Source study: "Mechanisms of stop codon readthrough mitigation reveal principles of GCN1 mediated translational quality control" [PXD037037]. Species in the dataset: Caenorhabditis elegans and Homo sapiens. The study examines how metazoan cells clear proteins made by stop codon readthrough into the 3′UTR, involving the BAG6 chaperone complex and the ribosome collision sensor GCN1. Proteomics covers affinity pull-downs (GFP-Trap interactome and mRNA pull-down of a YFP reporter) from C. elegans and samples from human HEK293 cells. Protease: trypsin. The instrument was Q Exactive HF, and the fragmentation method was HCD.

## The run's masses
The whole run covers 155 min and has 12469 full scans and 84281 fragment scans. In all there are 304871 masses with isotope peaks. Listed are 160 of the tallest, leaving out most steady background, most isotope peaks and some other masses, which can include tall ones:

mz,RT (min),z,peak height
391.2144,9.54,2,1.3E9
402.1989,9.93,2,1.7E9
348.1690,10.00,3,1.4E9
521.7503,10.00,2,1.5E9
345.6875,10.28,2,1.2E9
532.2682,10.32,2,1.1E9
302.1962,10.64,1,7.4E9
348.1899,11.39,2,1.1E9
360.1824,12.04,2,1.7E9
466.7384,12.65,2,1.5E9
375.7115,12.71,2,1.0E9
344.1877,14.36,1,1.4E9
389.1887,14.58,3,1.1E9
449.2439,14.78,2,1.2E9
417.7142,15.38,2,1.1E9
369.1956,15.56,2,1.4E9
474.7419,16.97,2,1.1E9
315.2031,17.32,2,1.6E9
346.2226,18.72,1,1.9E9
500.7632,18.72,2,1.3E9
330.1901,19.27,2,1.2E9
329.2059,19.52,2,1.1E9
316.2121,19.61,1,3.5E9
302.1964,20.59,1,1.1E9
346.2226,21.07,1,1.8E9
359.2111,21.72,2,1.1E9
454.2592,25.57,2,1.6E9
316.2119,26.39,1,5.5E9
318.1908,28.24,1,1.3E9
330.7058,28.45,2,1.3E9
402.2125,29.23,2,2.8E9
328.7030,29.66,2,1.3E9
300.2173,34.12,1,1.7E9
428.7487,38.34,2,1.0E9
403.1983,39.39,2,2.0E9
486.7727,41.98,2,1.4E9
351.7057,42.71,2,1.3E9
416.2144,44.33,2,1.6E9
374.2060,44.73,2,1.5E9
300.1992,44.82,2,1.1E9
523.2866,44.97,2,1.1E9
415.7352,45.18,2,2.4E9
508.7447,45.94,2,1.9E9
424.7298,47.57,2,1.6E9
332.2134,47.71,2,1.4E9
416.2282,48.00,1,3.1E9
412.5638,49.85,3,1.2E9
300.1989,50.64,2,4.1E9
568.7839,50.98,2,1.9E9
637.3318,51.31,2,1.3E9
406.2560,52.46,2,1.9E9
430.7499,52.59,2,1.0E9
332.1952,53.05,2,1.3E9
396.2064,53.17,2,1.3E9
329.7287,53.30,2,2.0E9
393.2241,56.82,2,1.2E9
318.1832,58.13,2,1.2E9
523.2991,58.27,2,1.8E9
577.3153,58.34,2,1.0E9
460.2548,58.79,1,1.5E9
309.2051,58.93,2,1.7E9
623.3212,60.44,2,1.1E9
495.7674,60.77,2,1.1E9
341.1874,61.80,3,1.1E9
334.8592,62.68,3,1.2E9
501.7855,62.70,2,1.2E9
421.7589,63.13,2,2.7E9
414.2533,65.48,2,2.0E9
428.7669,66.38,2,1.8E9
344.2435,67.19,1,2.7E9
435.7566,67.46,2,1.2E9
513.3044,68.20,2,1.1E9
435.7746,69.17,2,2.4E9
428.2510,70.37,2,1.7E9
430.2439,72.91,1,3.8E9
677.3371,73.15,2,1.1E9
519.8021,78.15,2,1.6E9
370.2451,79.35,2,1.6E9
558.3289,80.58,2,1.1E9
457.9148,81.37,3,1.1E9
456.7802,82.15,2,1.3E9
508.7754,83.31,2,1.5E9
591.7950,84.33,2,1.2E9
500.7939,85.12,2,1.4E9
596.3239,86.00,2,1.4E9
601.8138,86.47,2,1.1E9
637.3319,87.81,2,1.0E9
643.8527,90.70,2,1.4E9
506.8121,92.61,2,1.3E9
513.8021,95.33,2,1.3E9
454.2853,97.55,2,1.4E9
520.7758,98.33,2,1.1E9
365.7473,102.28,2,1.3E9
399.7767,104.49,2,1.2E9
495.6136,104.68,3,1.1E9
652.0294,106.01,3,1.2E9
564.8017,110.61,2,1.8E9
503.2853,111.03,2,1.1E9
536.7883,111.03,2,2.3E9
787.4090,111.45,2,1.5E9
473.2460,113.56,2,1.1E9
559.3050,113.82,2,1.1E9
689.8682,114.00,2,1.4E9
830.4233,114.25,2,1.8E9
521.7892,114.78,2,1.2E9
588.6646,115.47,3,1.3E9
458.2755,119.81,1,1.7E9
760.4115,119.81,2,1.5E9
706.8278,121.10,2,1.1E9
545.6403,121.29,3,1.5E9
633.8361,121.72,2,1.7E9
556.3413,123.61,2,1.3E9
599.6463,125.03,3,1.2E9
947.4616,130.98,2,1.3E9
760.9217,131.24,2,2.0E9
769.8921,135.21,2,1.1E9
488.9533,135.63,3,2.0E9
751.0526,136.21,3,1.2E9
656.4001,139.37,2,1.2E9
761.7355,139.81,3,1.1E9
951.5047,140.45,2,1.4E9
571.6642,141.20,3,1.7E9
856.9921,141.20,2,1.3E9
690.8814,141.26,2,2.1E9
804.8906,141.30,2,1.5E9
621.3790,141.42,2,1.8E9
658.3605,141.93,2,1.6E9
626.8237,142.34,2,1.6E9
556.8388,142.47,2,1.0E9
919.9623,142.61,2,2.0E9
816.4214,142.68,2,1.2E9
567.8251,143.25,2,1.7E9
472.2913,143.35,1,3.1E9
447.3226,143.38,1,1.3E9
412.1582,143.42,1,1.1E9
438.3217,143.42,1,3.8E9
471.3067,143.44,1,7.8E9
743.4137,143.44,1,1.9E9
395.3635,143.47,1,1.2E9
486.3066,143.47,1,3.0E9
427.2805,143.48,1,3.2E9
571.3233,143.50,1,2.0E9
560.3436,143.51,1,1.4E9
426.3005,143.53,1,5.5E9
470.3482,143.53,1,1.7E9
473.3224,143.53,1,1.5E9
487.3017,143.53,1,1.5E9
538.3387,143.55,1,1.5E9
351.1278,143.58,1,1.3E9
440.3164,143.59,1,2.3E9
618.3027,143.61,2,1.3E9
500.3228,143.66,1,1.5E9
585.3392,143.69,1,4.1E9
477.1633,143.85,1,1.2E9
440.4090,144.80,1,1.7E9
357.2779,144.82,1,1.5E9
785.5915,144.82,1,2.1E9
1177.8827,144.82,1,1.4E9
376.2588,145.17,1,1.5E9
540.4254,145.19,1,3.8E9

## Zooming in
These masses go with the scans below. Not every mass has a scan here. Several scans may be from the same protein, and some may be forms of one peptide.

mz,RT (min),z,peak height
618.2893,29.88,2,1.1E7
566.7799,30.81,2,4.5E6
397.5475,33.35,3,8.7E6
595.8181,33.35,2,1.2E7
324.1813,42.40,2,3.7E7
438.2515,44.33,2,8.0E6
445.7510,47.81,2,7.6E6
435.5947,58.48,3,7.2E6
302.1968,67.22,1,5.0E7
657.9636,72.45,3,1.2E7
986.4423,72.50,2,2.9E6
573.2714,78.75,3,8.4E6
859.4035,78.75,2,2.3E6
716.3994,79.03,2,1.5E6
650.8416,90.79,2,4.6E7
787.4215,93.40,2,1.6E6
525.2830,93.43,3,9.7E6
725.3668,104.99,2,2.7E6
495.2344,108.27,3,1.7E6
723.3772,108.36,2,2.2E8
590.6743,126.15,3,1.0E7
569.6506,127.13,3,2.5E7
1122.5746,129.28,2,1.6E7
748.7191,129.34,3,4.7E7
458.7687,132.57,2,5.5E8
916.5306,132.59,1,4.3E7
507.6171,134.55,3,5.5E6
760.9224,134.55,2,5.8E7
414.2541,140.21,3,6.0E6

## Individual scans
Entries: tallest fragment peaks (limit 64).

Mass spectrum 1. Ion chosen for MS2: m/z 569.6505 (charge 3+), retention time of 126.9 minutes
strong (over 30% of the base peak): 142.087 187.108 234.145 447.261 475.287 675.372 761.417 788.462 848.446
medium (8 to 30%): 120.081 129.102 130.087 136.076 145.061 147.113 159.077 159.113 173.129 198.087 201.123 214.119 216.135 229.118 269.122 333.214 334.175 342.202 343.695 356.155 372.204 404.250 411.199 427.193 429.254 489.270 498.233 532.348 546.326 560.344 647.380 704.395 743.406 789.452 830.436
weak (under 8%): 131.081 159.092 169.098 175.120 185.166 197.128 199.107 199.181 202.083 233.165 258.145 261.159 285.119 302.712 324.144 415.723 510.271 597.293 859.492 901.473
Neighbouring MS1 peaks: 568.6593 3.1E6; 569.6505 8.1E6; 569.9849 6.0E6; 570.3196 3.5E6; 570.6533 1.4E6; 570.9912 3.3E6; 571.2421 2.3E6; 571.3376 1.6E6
Annotation: 120.08 immonium F, 129.10 y_1-H2O, 130.09 y_1-NH3, 145.06 int SG, 147.11 y_1, 159.08 b_2-NH3²⁺, 159.11 a_1, 169.10 int VS-H2O, 187.11 int VS, 201.12 int ID-CO, 202.08 int SGG, 214.12 int AAA, 216.14 y_2-H2O, 229.12 int ID, 233.17 int FL-CO, 234.15 y_2, 258.15 int AVS, 261.16 int FL, 333.21 y_3, 334.18 b_2, 342.20 int LID, 343.70 y_8-H2O²⁺, 372.20 y_9-H2O²⁺, 404.25 y_4, 415.72 y_10-H2O²⁺, 429.25 b_3-H2O, 447.26 b_3, 475.29 y_5, 489.27 int FLID, 532.35 a_4, 546.33 y_6, 560.34 b_4, 647.38 y_7, 675.37 b_5, 704.40 y_8, 743.41 y_9-H2O, 761.42 y_9, 788.46 b_6, 830.44 y_10-H2O, 848.45 y_10, 859.49 b_7, 901.47 y_11-H2O
Call: K[Carboxymethyl]FLIDLASGGTAAAVSK
Reliability: favoured, 75%

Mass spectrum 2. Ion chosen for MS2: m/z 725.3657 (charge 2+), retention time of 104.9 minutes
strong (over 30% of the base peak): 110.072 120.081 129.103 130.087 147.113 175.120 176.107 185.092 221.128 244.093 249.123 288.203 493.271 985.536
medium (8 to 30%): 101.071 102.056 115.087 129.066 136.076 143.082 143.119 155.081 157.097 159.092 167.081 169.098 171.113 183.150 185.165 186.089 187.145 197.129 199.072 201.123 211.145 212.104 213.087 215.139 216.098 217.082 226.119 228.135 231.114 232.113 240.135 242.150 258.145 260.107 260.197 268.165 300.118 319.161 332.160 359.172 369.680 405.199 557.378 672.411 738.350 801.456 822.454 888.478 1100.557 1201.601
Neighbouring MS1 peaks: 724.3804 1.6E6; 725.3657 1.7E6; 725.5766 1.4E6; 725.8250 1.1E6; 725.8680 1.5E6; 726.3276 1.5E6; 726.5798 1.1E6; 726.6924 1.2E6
Annotation: 102.06 immonium E, 120.08 immonium F, 175.12 y_1, 221.13 a_2, 231.11 b_2-H2O, 249.12 b_2, 288.20 y_2, 300.12 int DPS, 332.16 b_3-H2O, 493.27 y_9²⁺, 557.38 y_5, 672.41 y_6, 801.46 y_7, 888.48 y_8, 985.54 y_9, 1100.56 y_10, 1201.60 y_11
Call: FTTDPSEDVVALR
Reliability: secure, 99%

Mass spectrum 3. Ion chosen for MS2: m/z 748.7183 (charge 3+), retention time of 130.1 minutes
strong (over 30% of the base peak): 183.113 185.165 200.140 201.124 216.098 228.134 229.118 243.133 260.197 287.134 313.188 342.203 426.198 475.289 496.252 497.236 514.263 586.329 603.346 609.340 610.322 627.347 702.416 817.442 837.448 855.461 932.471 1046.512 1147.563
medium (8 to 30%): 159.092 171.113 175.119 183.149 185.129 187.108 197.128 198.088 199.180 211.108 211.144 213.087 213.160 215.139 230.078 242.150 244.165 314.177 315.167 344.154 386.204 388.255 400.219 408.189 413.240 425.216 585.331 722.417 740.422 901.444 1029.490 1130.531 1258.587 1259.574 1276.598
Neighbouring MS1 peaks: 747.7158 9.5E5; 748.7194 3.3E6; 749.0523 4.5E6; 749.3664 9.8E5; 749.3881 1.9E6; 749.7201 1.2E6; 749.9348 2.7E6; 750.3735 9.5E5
Annotation: 185.13 int AL, 187.11 int VS, 198.09 int SQ-H2O, 200.14 a_2, 201.12 int ID-CO, 211.11 b_2-NH3, 215.14 int LE-CO, 216.10 int SQ, 228.13 b_2, 229.12 int ID, 230.08 int ND, 242.15 int QL, 243.13 int LE, 260.20 y_2, 287.13 int SQA, 313.19 int QAL, 315.17 b_3, 342.20 int LID, 344.15 int QSQ, 386.20 int VSQA, 388.26 y_3, 400.22 y_7-H2O²⁺, 413.24 int ALID, 425.22 b_4-H2O, 426.20 b_4-NH3, 475.29 y_4, 496.25 b_5-H2O, 497.24 b_5-NH3, 514.26 b_5, 585.33 y_5-H2O, 603.35 y_5, 609.34 b_6-H2O, 610.32 b_6-NH3, 627.35 b_6, 702.42 y_6, 722.42 b_7-H2O, 817.44 y_7, 837.45 b_8-H2O, 855.46 b_8, 932.47 y_8, 1029.49 y_9-NH3, 1046.51 y_9, 1130.53 y_10-NH3, 1147.56 y_10, 1258.59 y_11-H2O, 1259.57 y_11-NH3, 1276.60 y_11
Call: QVSQALIDLETNDDVQSQLK
Reliability: secure, 99%

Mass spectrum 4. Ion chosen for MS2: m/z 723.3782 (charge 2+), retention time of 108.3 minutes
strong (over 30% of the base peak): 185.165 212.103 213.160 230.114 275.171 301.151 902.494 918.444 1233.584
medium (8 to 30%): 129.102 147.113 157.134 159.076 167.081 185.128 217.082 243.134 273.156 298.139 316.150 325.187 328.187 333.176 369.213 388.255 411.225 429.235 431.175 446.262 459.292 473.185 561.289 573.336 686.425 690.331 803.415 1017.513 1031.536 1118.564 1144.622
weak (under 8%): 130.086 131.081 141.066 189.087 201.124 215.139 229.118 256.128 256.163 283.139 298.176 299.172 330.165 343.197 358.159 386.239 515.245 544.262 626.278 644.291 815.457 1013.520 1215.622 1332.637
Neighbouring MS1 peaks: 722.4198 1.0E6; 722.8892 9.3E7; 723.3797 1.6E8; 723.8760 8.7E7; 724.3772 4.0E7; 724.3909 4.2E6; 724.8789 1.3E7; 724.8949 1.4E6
Annotation: 129.10 y_1-H2O, 130.09 y_1-NH3, 147.11 y_1, 185.17 a_2, 189.09 int DT-CO, 201.12 int TV, 213.16 b_2, 215.14 int IE-CO, 217.08 int DT, 229.12 int DI, 243.13 int IE, 316.15 y_3-NH3, 328.19 b_3, 333.18 y_3, 358.16 int DIE, 411.23 b_4-H2O, 429.24 b_4, 431.18 int DTVD, 446.26 y_4, 473.19 int DIED, 544.26 y_5-NH3, 561.29 y_5, 690.33 y_6, 803.42 y_7, 918.44 y_8, 1017.51 y_9, 1118.56 y_10, 1233.58 y_11
Call: IVDTVDIEDIGEK
Reliability: probable, 90%
Probable second peptide in the scan: ASAALESELNAIGAK/2 at m/z 722.89, with 159.08 b_2, 230.11 b_3, 275.17 y_3, 301.15 b_4, 388.26 y_4, 459.29 y_5, 573.34 y_6, 686.43 y_7, 815.46 y_8, 902.49 y_9, 1031.54 y_10, 1144.62 y_11

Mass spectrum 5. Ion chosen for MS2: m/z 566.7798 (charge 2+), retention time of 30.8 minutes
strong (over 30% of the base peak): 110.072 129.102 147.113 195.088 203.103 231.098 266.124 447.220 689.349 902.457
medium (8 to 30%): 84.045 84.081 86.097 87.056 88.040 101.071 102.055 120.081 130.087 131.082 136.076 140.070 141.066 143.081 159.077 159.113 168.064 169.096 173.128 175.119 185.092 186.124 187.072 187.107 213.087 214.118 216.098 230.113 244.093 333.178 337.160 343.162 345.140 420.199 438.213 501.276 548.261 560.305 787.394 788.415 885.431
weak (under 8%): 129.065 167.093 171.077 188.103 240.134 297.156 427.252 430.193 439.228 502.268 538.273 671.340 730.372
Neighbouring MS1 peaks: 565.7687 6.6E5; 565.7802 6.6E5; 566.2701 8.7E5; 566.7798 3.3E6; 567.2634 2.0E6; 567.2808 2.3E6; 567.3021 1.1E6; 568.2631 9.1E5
Annotation: 84.05 immonium E-H2O, 84.08 immonium K-NH3, 86.10 immonium L/I, 87.06 immonium N, 102.06 immonium E, 129.10 y_1-H2O, 130.09 y_1-NH3, 147.11 y_1, 203.10 a_2, 213.09 b_2-H2O, 231.10 b_2, 333.18 y_3, 343.16 int ENV, 345.14 b_3, 430.19 y_4-NH3, 447.22 y_4, 560.31 y_5, 671.34 y_6-H2O, 689.35 y_6, 788.42 y_7, 885.43 y_8-NH3, 902.46 y_8
Call: TENVEINGEK
Reliability: secure, 99%

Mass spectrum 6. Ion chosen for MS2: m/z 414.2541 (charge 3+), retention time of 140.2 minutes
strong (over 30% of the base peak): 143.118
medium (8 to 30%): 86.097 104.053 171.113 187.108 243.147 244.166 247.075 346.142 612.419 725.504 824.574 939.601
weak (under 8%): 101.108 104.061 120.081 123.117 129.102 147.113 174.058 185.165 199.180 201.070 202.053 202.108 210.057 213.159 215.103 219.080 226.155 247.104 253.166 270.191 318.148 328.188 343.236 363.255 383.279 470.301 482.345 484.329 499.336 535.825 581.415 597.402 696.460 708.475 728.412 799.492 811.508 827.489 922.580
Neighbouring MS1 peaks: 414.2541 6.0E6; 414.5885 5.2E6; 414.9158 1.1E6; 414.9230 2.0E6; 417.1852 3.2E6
Annotation: 86.10 immonium L/I, 101.11 immonium K, 104.05 immonium M, 129.10 y_1-H2O, 143.12 a_2, 147.11 y_1, 171.11 b_2, 185.17 int VL-CO, 187.11 int DV-CO, 213.16 int VL, 215.10 int DV, 219.08 int MD-CO, 226.16 y_2-H2O, 244.17 y_2, 247.08 int MD, 270.19 int IR, 328.19 int DVL, 343.24 y_3, 346.14 int MDV, 363.26 y_6²⁺, 383.28 int LIR, 470.30 y_8²⁺, 482.35 int VLIR, 499.34 y_4, 535.83 y_9²⁺, 612.42 y_5, 708.48 y_6-NH3, 725.50 y_6, 824.57 y_7, 922.58 y_8-NH3, 939.60 y_8
Call: GIMDVLIRVPK
Reliability: secure, 99%

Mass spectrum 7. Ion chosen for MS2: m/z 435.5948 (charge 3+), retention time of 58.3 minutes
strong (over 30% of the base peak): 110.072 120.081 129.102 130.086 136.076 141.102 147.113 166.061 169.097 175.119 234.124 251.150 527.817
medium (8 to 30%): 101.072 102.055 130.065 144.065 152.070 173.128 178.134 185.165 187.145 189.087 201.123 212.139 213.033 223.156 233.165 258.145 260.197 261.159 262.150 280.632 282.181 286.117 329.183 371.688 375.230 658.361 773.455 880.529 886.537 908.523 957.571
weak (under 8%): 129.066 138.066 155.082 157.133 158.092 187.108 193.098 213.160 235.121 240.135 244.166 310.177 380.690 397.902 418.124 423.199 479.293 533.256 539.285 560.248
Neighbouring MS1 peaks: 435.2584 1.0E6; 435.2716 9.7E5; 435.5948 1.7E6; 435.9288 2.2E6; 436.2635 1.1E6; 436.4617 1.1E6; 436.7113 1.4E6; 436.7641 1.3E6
Annotation: 102.06 immonium E, 110.07 immonium H, 129.10 y_1-H2O, 130.09 y_1-NH3, 147.11 y_1, 223.16 a_2, 251.15 b_2, 258.15 y_2-H2O, 282.18 int PAL, 329.18 y_5-NH3²⁺, 397.90 y_10³⁺, 479.29 y_8²⁺, 527.82 y_9²⁺, 773.46 y_6, 886.54 y_7, 957.57 y_8
Call: IHPALVRELEK
Reliability: probable, 90%

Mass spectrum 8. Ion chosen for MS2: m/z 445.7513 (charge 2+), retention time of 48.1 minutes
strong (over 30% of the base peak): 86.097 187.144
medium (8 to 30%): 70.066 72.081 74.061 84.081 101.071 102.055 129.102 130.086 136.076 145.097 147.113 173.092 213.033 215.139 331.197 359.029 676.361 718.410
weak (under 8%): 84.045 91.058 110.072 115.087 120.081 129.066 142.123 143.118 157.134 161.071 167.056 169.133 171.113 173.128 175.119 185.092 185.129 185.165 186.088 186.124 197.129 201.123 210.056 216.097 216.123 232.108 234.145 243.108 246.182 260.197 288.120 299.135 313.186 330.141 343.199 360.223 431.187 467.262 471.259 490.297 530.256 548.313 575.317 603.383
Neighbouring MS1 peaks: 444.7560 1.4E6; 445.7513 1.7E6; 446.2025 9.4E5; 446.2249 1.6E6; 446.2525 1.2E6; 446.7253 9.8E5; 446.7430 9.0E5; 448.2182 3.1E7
Annotation: 74.06 a_1, 86.10 immonium L/I, 145.10 a_2, 173.09 b_2, 175.12 y_1, 288.12 b_3, 490.30 y_4, 603.38 y_5, 718.41 y_6
Call: TADLTITR
Reliability: favoured, 75%

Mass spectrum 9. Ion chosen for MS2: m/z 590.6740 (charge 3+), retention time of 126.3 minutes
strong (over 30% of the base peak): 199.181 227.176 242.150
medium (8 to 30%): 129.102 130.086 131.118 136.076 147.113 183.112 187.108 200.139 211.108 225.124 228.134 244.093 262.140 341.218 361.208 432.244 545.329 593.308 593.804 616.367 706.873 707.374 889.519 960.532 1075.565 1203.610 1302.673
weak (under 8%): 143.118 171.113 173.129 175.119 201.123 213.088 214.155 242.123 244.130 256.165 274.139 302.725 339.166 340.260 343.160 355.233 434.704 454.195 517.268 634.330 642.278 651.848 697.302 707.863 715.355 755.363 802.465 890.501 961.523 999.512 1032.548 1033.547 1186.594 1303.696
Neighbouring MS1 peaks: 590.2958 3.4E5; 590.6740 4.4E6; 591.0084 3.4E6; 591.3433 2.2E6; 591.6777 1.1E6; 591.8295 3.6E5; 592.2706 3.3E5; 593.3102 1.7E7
Annotation: 129.10 y_1-H2O, 130.09 y_1-NH3, 143.12 int AV-CO, 147.11 y_1, 171.11 int AV, 199.18 a_2, 200.14 int QV-CO, 214.16 int LQ-CO, 227.18 b_2, 228.13 int QV, 242.15 int LQ, 244.09 int QD, 244.13 y_2-H2O, 256.17 int AIA, 262.14 y_2, 274.14 int SK[Carboxymethyl], 340.26 b_3, 341.22 int LQV, 343.16 int VQD, 355.23 int LLQ, 361.21 y_3, 432.24 y_4, 545.33 y_5, 593.31 y_11-H2O²⁺, 593.80 y_11-NH3²⁺, 616.37 y_6, 651.85 y_12²⁺, 706.87 y_13-H2O²⁺, 707.37 y_13-H2O²⁺ 13C, 802.47 y_7, 960.53 y_9, 1075.57 y_10, 1186.59 y_11-NH3, 1203.61 y_11
Call: LLLQVQDASK[Carboxymethyl]AIAVDK
Reliability: favoured, 75%

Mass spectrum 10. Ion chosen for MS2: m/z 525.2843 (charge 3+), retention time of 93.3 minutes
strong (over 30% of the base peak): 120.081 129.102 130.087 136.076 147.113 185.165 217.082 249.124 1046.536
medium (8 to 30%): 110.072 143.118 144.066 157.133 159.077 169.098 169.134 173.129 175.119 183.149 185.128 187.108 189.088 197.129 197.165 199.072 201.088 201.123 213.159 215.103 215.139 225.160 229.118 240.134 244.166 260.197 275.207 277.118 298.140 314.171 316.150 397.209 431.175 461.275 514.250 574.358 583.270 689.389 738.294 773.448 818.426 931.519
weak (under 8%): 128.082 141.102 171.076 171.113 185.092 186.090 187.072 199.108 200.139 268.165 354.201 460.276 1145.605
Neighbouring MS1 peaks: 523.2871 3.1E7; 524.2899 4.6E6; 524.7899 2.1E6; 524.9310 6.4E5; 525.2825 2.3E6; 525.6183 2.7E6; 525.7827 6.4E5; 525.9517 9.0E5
Against scan 4, the neutral mass is about 128.09 Da heavier. The peaks in common include scan 4's b_2 and y_1. Moved by the same mass: that scan's y_3 to 461.28 (y_4 here), y_4 to 574.36 (y_5 here), y_5 to 689.39 (y_6 here), y_6 to 818.43 (y_7 here), y_7 to 931.52 (y_8 here).
Annotation: 129.10 y_1-H2O, 130.09 y_1-NH3, 147.11 y_1, 185.17 a_2, 213.16 b_2, 275.21 y_2, 298.14 int VDT-H2O, 316.15 int VDT, 431.18 int DTVD, 461.28 y_4, 574.36 y_5, 689.39 y_6, 818.43 y_7, 931.52 y_8, 1046.54 y_9, 1145.61 y_10
Call: IVDTVDIEDIGEKK
Reliability: secure, 99%

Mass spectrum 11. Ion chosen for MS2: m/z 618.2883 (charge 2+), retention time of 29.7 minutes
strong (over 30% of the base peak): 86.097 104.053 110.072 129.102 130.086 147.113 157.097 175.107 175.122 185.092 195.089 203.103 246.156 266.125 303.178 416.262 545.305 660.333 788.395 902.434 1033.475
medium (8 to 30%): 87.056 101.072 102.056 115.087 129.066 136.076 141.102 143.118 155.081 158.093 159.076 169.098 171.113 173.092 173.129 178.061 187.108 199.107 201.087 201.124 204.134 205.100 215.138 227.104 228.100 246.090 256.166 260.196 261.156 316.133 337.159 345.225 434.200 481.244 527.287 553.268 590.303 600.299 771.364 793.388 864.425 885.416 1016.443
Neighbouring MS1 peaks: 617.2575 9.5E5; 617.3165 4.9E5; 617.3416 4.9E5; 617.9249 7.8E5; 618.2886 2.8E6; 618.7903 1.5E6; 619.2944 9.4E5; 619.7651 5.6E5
Annotation: 87.06 immonium N, 101.07 immonium Q, 102.06 immonium E, 104.05 immonium M, 143.12 int AV-CO, 158.09 y_1-NH3, 171.11 int AV, 173.09 int EA-CO, 175.11 a_2, 185.09 b_2-H2O, 201.09 int EA, 203.10 b_2, 246.09 int MN, 246.16 y_2, 316.13 b_3-H2O, 345.23 y_3, 416.26 y_4, 545.31 y_5, 660.33 y_6, 771.36 y_7-NH3, 788.40 y_7, 885.42 y_8-NH3, 902.43 y_8, 1016.44 y_9-NH3, 1033.48 y_9
Call: TTMNQDEAVAR
Reliability: secure, 99%

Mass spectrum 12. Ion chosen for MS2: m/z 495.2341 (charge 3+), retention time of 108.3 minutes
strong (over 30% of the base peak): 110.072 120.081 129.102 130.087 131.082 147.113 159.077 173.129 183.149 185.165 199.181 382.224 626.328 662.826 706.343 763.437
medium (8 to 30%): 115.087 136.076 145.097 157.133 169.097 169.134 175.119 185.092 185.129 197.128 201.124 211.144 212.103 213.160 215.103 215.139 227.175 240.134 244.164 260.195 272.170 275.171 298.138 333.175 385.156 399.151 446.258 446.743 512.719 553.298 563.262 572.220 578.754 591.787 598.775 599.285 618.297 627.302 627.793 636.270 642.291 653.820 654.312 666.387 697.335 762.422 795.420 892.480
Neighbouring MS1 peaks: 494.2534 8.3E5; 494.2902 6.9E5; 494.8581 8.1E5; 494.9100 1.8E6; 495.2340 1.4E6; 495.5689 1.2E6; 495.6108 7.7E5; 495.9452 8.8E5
Annotation: 129.10 y_1-H2O, 130.09 y_1-NH3, 147.11 y_1, 185.17 a_2, 213.16 b_2, 333.18 y_3, 446.26 y_4, 578.75 y_10²⁺, 636.27 y_11²⁺
Call: IVDTVDIEDIGEK and a calcium ion in place of two protons (+37.947 Da), position not fixed by the fragments
Reliability: uncertain, 40%

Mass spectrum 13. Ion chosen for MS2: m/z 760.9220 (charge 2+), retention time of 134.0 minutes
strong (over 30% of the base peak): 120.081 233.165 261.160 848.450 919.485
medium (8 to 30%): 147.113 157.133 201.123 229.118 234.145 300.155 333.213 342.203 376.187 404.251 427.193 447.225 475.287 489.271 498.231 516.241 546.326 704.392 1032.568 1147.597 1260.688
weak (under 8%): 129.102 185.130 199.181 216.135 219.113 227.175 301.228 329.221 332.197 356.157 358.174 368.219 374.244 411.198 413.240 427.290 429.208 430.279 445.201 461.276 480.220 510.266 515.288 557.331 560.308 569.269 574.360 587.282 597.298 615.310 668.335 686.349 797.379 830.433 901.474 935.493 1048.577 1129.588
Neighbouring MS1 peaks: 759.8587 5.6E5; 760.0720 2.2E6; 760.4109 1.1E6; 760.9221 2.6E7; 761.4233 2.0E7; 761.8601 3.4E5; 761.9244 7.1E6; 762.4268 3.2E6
Annotation: 120.08 immonium F, 129.10 y_1-H2O, 147.11 y_1, 157.13 int LA-CO, 185.13 int LA, 199.18 int LI-CO, 201.12 int ID-CO, 216.14 y_2-H2O, 227.18 int LI, 229.12 int ID, 233.17 a_2, 234.15 y_2, 261.16 b_2, 300.16 int DLA, 333.21 y_3, 342.20 int LID, 374.24 b_3, 404.25 y_4, 413.24 int IDLA, 461.28 a_4, 475.29 y_5, 489.27 b_4, 546.33 y_6, 704.39 y_8, 830.43 y_10-H2O, 848.45 y_10, 901.47 y_11-H2O, 919.49 y_11, 1032.57 y_12, 1129.59 y_13-H2O, 1147.60 y_13, 1260.69 y_14
Call: FLIDLASGGTAAAVSK
Reliability: secure, 99%

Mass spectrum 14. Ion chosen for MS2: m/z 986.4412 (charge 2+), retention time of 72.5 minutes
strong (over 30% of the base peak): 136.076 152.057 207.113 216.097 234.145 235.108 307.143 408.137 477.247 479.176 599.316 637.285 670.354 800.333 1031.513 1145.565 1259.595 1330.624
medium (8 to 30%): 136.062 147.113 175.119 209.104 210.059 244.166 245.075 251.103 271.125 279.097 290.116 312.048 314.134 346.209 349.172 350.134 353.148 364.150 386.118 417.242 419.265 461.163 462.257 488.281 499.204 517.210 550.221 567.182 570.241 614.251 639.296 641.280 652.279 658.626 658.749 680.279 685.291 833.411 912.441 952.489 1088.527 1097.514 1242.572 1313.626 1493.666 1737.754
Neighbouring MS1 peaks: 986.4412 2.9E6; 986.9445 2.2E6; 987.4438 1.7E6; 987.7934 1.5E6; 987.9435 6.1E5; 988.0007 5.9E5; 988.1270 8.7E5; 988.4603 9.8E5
Annotation: 136.08 immonium Y, 147.11 y_1, 207.11 a_2, 209.10 int AH, 234.15 y_2, 235.11 b_2, 245.08 int ED, 251.10 int DY-CO, 279.10 int DY, 349.17 y_3, 350.13 int DYA, 364.15 b_3, 408.14 int YED, 461.16 b_4-H2O, 462.26 y_4, 479.18 b_4, 599.32 y_5, 670.35 y_6, 833.41 y_7, 1031.51 y_9, 1088.53 y_10, 1145.57 y_11, 1242.57 y_12-NH3, 1259.60 y_12, 1313.63 y_13-NH3, 1330.62 y_13, 1737.75 y_16
Call: AYEDYANGGPTYAHLDSK
Reliability: secure, 99%

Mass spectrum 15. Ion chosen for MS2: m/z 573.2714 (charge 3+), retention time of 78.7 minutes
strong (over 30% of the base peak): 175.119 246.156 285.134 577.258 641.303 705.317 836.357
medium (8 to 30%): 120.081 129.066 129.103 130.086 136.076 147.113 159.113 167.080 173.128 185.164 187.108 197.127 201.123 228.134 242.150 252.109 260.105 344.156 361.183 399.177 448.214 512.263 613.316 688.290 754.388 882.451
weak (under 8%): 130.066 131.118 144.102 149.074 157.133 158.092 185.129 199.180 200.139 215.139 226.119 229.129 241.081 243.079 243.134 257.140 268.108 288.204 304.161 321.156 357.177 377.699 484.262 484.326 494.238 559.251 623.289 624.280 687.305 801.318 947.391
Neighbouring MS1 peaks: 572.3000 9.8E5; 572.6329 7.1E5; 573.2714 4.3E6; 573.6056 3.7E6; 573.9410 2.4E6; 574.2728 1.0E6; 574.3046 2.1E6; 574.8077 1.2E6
Annotation: 120.08 immonium F, 158.09 y_1-NH3, 175.12 y_1, 200.14 int NL-CO, 215.14 int LE-CO, 228.13 int NL, 229.13 y_2-NH3, 242.15 int LQ, 243.13 int LE, 246.16 y_2, 252.11 int HN, 257.14 a_2, 260.11 int QM, 285.13 b_2, 321.16 b_5²⁺, 344.16 y_3-NH3, 357.18 int NLE, 361.18 y_3, 377.70 b_6²⁺, 399.18 b_3, 448.21 y_4, 494.24 int HNLE, 512.26 b_4, 559.25 y_5-H2O, 577.26 y_5, 623.29 b_5-H2O, 624.28 b_5-NH3, 641.30 b_5, 687.31 y_6-H2O, 688.29 y_6-NH3, 705.32 y_6, 754.39 b_6, 836.36 y_7, 882.45 b_7, 947.39 y_8-NH3
Call: FHNLELQMQESDAR
Reliability: secure, 99%

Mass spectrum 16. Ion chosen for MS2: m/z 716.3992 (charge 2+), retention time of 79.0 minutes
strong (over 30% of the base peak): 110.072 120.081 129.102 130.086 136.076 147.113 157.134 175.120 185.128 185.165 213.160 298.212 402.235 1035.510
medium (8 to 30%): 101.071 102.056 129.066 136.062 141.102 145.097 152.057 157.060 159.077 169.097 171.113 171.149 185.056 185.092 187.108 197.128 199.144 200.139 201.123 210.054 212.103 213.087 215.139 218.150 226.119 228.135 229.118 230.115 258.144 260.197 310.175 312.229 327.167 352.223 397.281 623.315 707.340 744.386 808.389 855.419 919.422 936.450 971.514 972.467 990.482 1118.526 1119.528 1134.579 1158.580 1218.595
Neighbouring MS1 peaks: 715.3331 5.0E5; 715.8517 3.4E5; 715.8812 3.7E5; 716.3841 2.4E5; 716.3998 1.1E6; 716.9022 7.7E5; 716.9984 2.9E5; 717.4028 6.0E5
Annotation: 101.07 immonium Q, 129.10 y_1-H2O, 130.09 y_1-NH3, 147.11 y_1, 157.13 a_2, 185.13 b_2, 200.14 y_2-H2O, 201.12 y_2-NH3, 218.15 y_2, 298.21 b_3, 312.23 int IVV, 397.28 b_4, 402.24 y_4, 707.34 y_7, 744.39 y_8-CH4SO, 808.39 y_8, 919.42 y_9-NH3, 936.45 y_9, 971.51 y_10-CH4SO, 1035.51 y_10, 1134.58 y_11
Call: AIIVVQTGM[Oxidation]TPSAK
Reliability: secure, 99%

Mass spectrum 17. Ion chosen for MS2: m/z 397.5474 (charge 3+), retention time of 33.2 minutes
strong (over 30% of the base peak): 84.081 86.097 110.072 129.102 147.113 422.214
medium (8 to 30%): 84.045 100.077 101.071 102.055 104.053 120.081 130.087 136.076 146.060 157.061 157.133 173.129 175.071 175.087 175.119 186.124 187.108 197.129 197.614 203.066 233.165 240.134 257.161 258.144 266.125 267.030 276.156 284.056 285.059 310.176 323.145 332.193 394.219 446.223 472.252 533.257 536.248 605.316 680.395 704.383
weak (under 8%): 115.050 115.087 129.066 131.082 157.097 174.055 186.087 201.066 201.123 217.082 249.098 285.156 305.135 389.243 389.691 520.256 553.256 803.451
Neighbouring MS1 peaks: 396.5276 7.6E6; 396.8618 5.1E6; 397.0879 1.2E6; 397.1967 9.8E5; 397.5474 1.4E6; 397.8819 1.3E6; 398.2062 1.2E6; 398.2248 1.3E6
Annotation: 84.05 immonium E-H2O, 84.08 immonium K-NH3, 86.10 immonium L/I, 102.06 immonium E, 129.10 y_1-H2O, 130.09 y_1-NH3, 147.11 y_1, 175.07 a_2, 203.07 b_2, 258.14 y_2-H2O, 276.16 y_2, 389.24 y_3, 605.32 y_5, 704.38 y_6, 803.45 y_7
Call: SDGKVVSEIEK
Reliability: secure, 98%

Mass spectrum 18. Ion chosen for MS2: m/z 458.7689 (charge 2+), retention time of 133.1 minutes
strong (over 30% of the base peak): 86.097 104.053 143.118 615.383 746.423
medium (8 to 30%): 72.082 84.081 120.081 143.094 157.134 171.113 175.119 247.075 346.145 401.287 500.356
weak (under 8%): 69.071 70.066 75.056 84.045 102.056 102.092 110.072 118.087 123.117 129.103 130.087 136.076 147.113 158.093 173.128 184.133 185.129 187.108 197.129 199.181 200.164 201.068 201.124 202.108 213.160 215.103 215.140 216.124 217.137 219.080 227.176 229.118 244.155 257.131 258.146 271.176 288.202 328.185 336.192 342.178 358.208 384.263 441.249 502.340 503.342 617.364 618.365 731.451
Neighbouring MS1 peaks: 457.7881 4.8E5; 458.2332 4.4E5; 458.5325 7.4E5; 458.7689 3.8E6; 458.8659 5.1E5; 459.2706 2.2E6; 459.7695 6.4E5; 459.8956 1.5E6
Against scan 6, the neutral mass is about 324.22 Da lighter. The peaks in common include that scan's b_2. Moved by the same mass: scan 6's y_4 to 175.12 (y_1 here), y_5 to 288.20 (y_2 here), y_6 to 401.29 (y_3 here), y_7 to 500.36 (y_4 here), y_8 to 615.38 (y_5 here).
Annotation: 72.08 immonium V, 86.10 immonium L/I, 104.05 immonium M, 143.12 a_2, 158.09 y_1-NH3, 171.11 b_2, 175.12 y_1, 187.11 int DV-CO, 199.18 int LI-CO, 213.16 int VL, 215.10 int DV, 219.08 int MD-CO, 227.18 int LI, 247.08 int MD, 271.18 y_2-NH3, 288.20 y_2, 328.19 int DVL, 346.15 int MDV, 384.26 y_3-NH3, 401.29 y_3, 500.36 y_4, 615.38 y_5, 746.42 y_6
Call: GIMDVLIR
Reliability: secure, 99%

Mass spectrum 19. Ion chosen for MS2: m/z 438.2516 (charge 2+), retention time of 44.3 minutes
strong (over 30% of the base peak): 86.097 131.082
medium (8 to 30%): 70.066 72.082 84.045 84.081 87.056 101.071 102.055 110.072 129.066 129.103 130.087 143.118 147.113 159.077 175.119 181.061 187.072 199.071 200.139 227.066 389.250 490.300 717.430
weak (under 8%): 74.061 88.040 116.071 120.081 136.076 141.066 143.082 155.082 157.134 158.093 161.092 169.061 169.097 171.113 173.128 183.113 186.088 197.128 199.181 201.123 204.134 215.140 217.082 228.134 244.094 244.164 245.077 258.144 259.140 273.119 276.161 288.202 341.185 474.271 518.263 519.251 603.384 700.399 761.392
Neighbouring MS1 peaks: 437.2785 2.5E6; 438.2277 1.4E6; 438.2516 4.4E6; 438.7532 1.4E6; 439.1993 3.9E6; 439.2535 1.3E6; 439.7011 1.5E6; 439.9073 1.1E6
Annotation: 74.06 immonium T, 86.10 immonium L/I, 87.06 immonium N, 131.08 a_2, 141.07 b_2-H2O, 158.09 y_1-NH3, 159.08 b_2, 175.12 y_1, 259.14 y_2-NH3, 273.12 b_3, 389.25 y_3, 490.30 y_4, 603.38 y_5, 700.40 y_6-NH3, 717.43 y_6
Call: SANLTLTR
Reliability: secure, 99%

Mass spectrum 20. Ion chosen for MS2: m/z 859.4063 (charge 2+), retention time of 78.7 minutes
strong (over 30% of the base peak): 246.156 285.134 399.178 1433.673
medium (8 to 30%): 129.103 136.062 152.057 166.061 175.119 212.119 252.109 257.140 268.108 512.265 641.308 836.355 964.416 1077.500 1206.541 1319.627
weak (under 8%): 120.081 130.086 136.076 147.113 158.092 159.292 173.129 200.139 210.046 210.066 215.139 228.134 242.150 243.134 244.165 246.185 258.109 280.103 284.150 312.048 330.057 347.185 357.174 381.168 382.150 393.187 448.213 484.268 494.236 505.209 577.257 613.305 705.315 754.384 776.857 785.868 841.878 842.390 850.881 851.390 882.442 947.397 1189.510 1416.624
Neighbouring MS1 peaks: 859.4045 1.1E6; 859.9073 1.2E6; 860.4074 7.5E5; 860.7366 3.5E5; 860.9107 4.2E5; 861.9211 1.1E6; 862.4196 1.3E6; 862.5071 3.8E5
The same neutral mass as scan 15, at another charge and at about the same time. Shared peaks include scan 15's b_6, b_7, y_1, y_2, y_4, y_5, y_6 and y_7.
Annotation: 120.08 immonium F, 158.09 y_1-NH3, 175.12 y_1, 200.14 int NL-CO, 215.14 int LE-CO, 228.13 int NL, 242.15 int LQ, 243.13 int LE, 246.16 y_2, 252.11 int HN, 257.14 a_2, 258.11 int QE, 285.13 b_2, 357.17 int NLE, 381.17 b_3-H2O, 382.15 b_3-NH3, 399.18 b_3, 448.21 y_4, 484.27 a_4, 494.24 int HNLE, 512.27 b_4, 577.26 y_5, 613.31 a_5, 641.31 b_5, 705.32 y_6, 754.38 b_6, 776.86 y_13-H2O²⁺, 785.87 y_13²⁺, 836.36 y_7, 850.88 precursor-NH3²⁺, 851.39 precursor-NH3²⁺ 13C, 882.44 b_7, 947.40 y_8-NH3, 964.42 y_8, 1077.50 y_9, 1189.51 y_10-NH3, 1206.54 y_10, 1319.63 y_11, 1433.67 y_12
Call: FHNLELQMQESDAR
Reliability: secure, 99%

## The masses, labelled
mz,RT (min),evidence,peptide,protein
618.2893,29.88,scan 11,TTMNQDEAVAR,hsp-110
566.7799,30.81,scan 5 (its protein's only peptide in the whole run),TENVEINGEK,hex-3 (rests on one peptide)
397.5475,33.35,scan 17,SDGKVVSEIEK,rps-7
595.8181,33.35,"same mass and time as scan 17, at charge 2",SDGKVVSEIEK,rps-7
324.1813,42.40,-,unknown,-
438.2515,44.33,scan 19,SANLTLTR,a variant or close relative of Major sperm protein (O76719)
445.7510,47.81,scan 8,TADLTITR (uncertain),"Major sperm protein (O76719), if the peptide is right"
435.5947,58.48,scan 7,IHPALVRELEK,rps-7
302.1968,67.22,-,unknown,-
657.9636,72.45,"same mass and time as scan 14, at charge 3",AYEDYANGGPTYAHLDSK,hsp-110
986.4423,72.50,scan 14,AYEDYANGGPTYAHLDSK,hsp-110
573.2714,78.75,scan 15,FHNLELQMQESDAR,hsp-110
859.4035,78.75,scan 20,FHNLELQMQESDAR,hsp-110
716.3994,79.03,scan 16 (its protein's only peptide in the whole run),AIIVVQTGM[Oxidation]TPSAK,rpb-5 (rests on one peptide)
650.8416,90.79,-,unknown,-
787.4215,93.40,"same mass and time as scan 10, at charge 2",IVDTVDIEDIGEKK,klp-17
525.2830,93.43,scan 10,IVDTVDIEDIGEKK,klp-17
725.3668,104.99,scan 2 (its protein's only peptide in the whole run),FTTDPSEDVVALR,Acireductone dioxygenase (Q20340) (rests on one peptide)
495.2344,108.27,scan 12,IVDTVDIEDIGEK with a calcium ion in place of two protons (+37.947 Da) (unlocalised) (only a guess),"klp-17, if the peptide is right"
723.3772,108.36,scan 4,IVDTVDIEDIGEK,klp-17
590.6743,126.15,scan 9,LLLQVQDASK[Carboxymethyl]AIAVDK (uncertain),"ant-1.1, if the peptide is right"
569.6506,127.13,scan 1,K[Carboxymethyl]FLIDLASGGTAAAVSK (uncertain),"ant-1.1, if the peptide is right"
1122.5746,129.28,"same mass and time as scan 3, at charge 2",QVSQALIDLETNDDVQSQLK,rps-7
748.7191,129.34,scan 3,QVSQALIDLETNDDVQSQLK,rps-7
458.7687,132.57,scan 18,GIMDVLIR,ant-1.1
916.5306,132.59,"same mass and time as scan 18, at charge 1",GIMDVLIR,ant-1.1
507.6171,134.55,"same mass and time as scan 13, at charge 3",FLIDLASGGTAAAVSK,ant-1.1
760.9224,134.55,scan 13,FLIDLASGGTAAAVSK,ant-1.1
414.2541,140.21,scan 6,GIMDVLIRVPK,ant-1.1

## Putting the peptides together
- Scans 3, 7 and 17: 3 peptides of Small ribosomal subunit protein eS7 (rps-7, Q23312). These scans cover residues 11-41 and 74-84 of its 194 residues.
- Scans 4 and 10: 2 peptides of Kinesin like protein (klp-17, Q9NL51). These scans cover residues 82-95 of its 605 residues. Scan 12 may belong here too.
- Scans 6, 13 and 18: 3 peptides of ADP/ATP translocase (ant-1.1, O45865). These scans cover residues 12-27 and 57-67 of its 300 residues. Scans 1 and 9 may belong here too.
- Scans 11, 14, 15 and 20: 3 peptides of Heat shock protein 110 (hsp-110, Q05036). These scans cover residues 367-377, 556-569 and 671-688 of its 776 residues.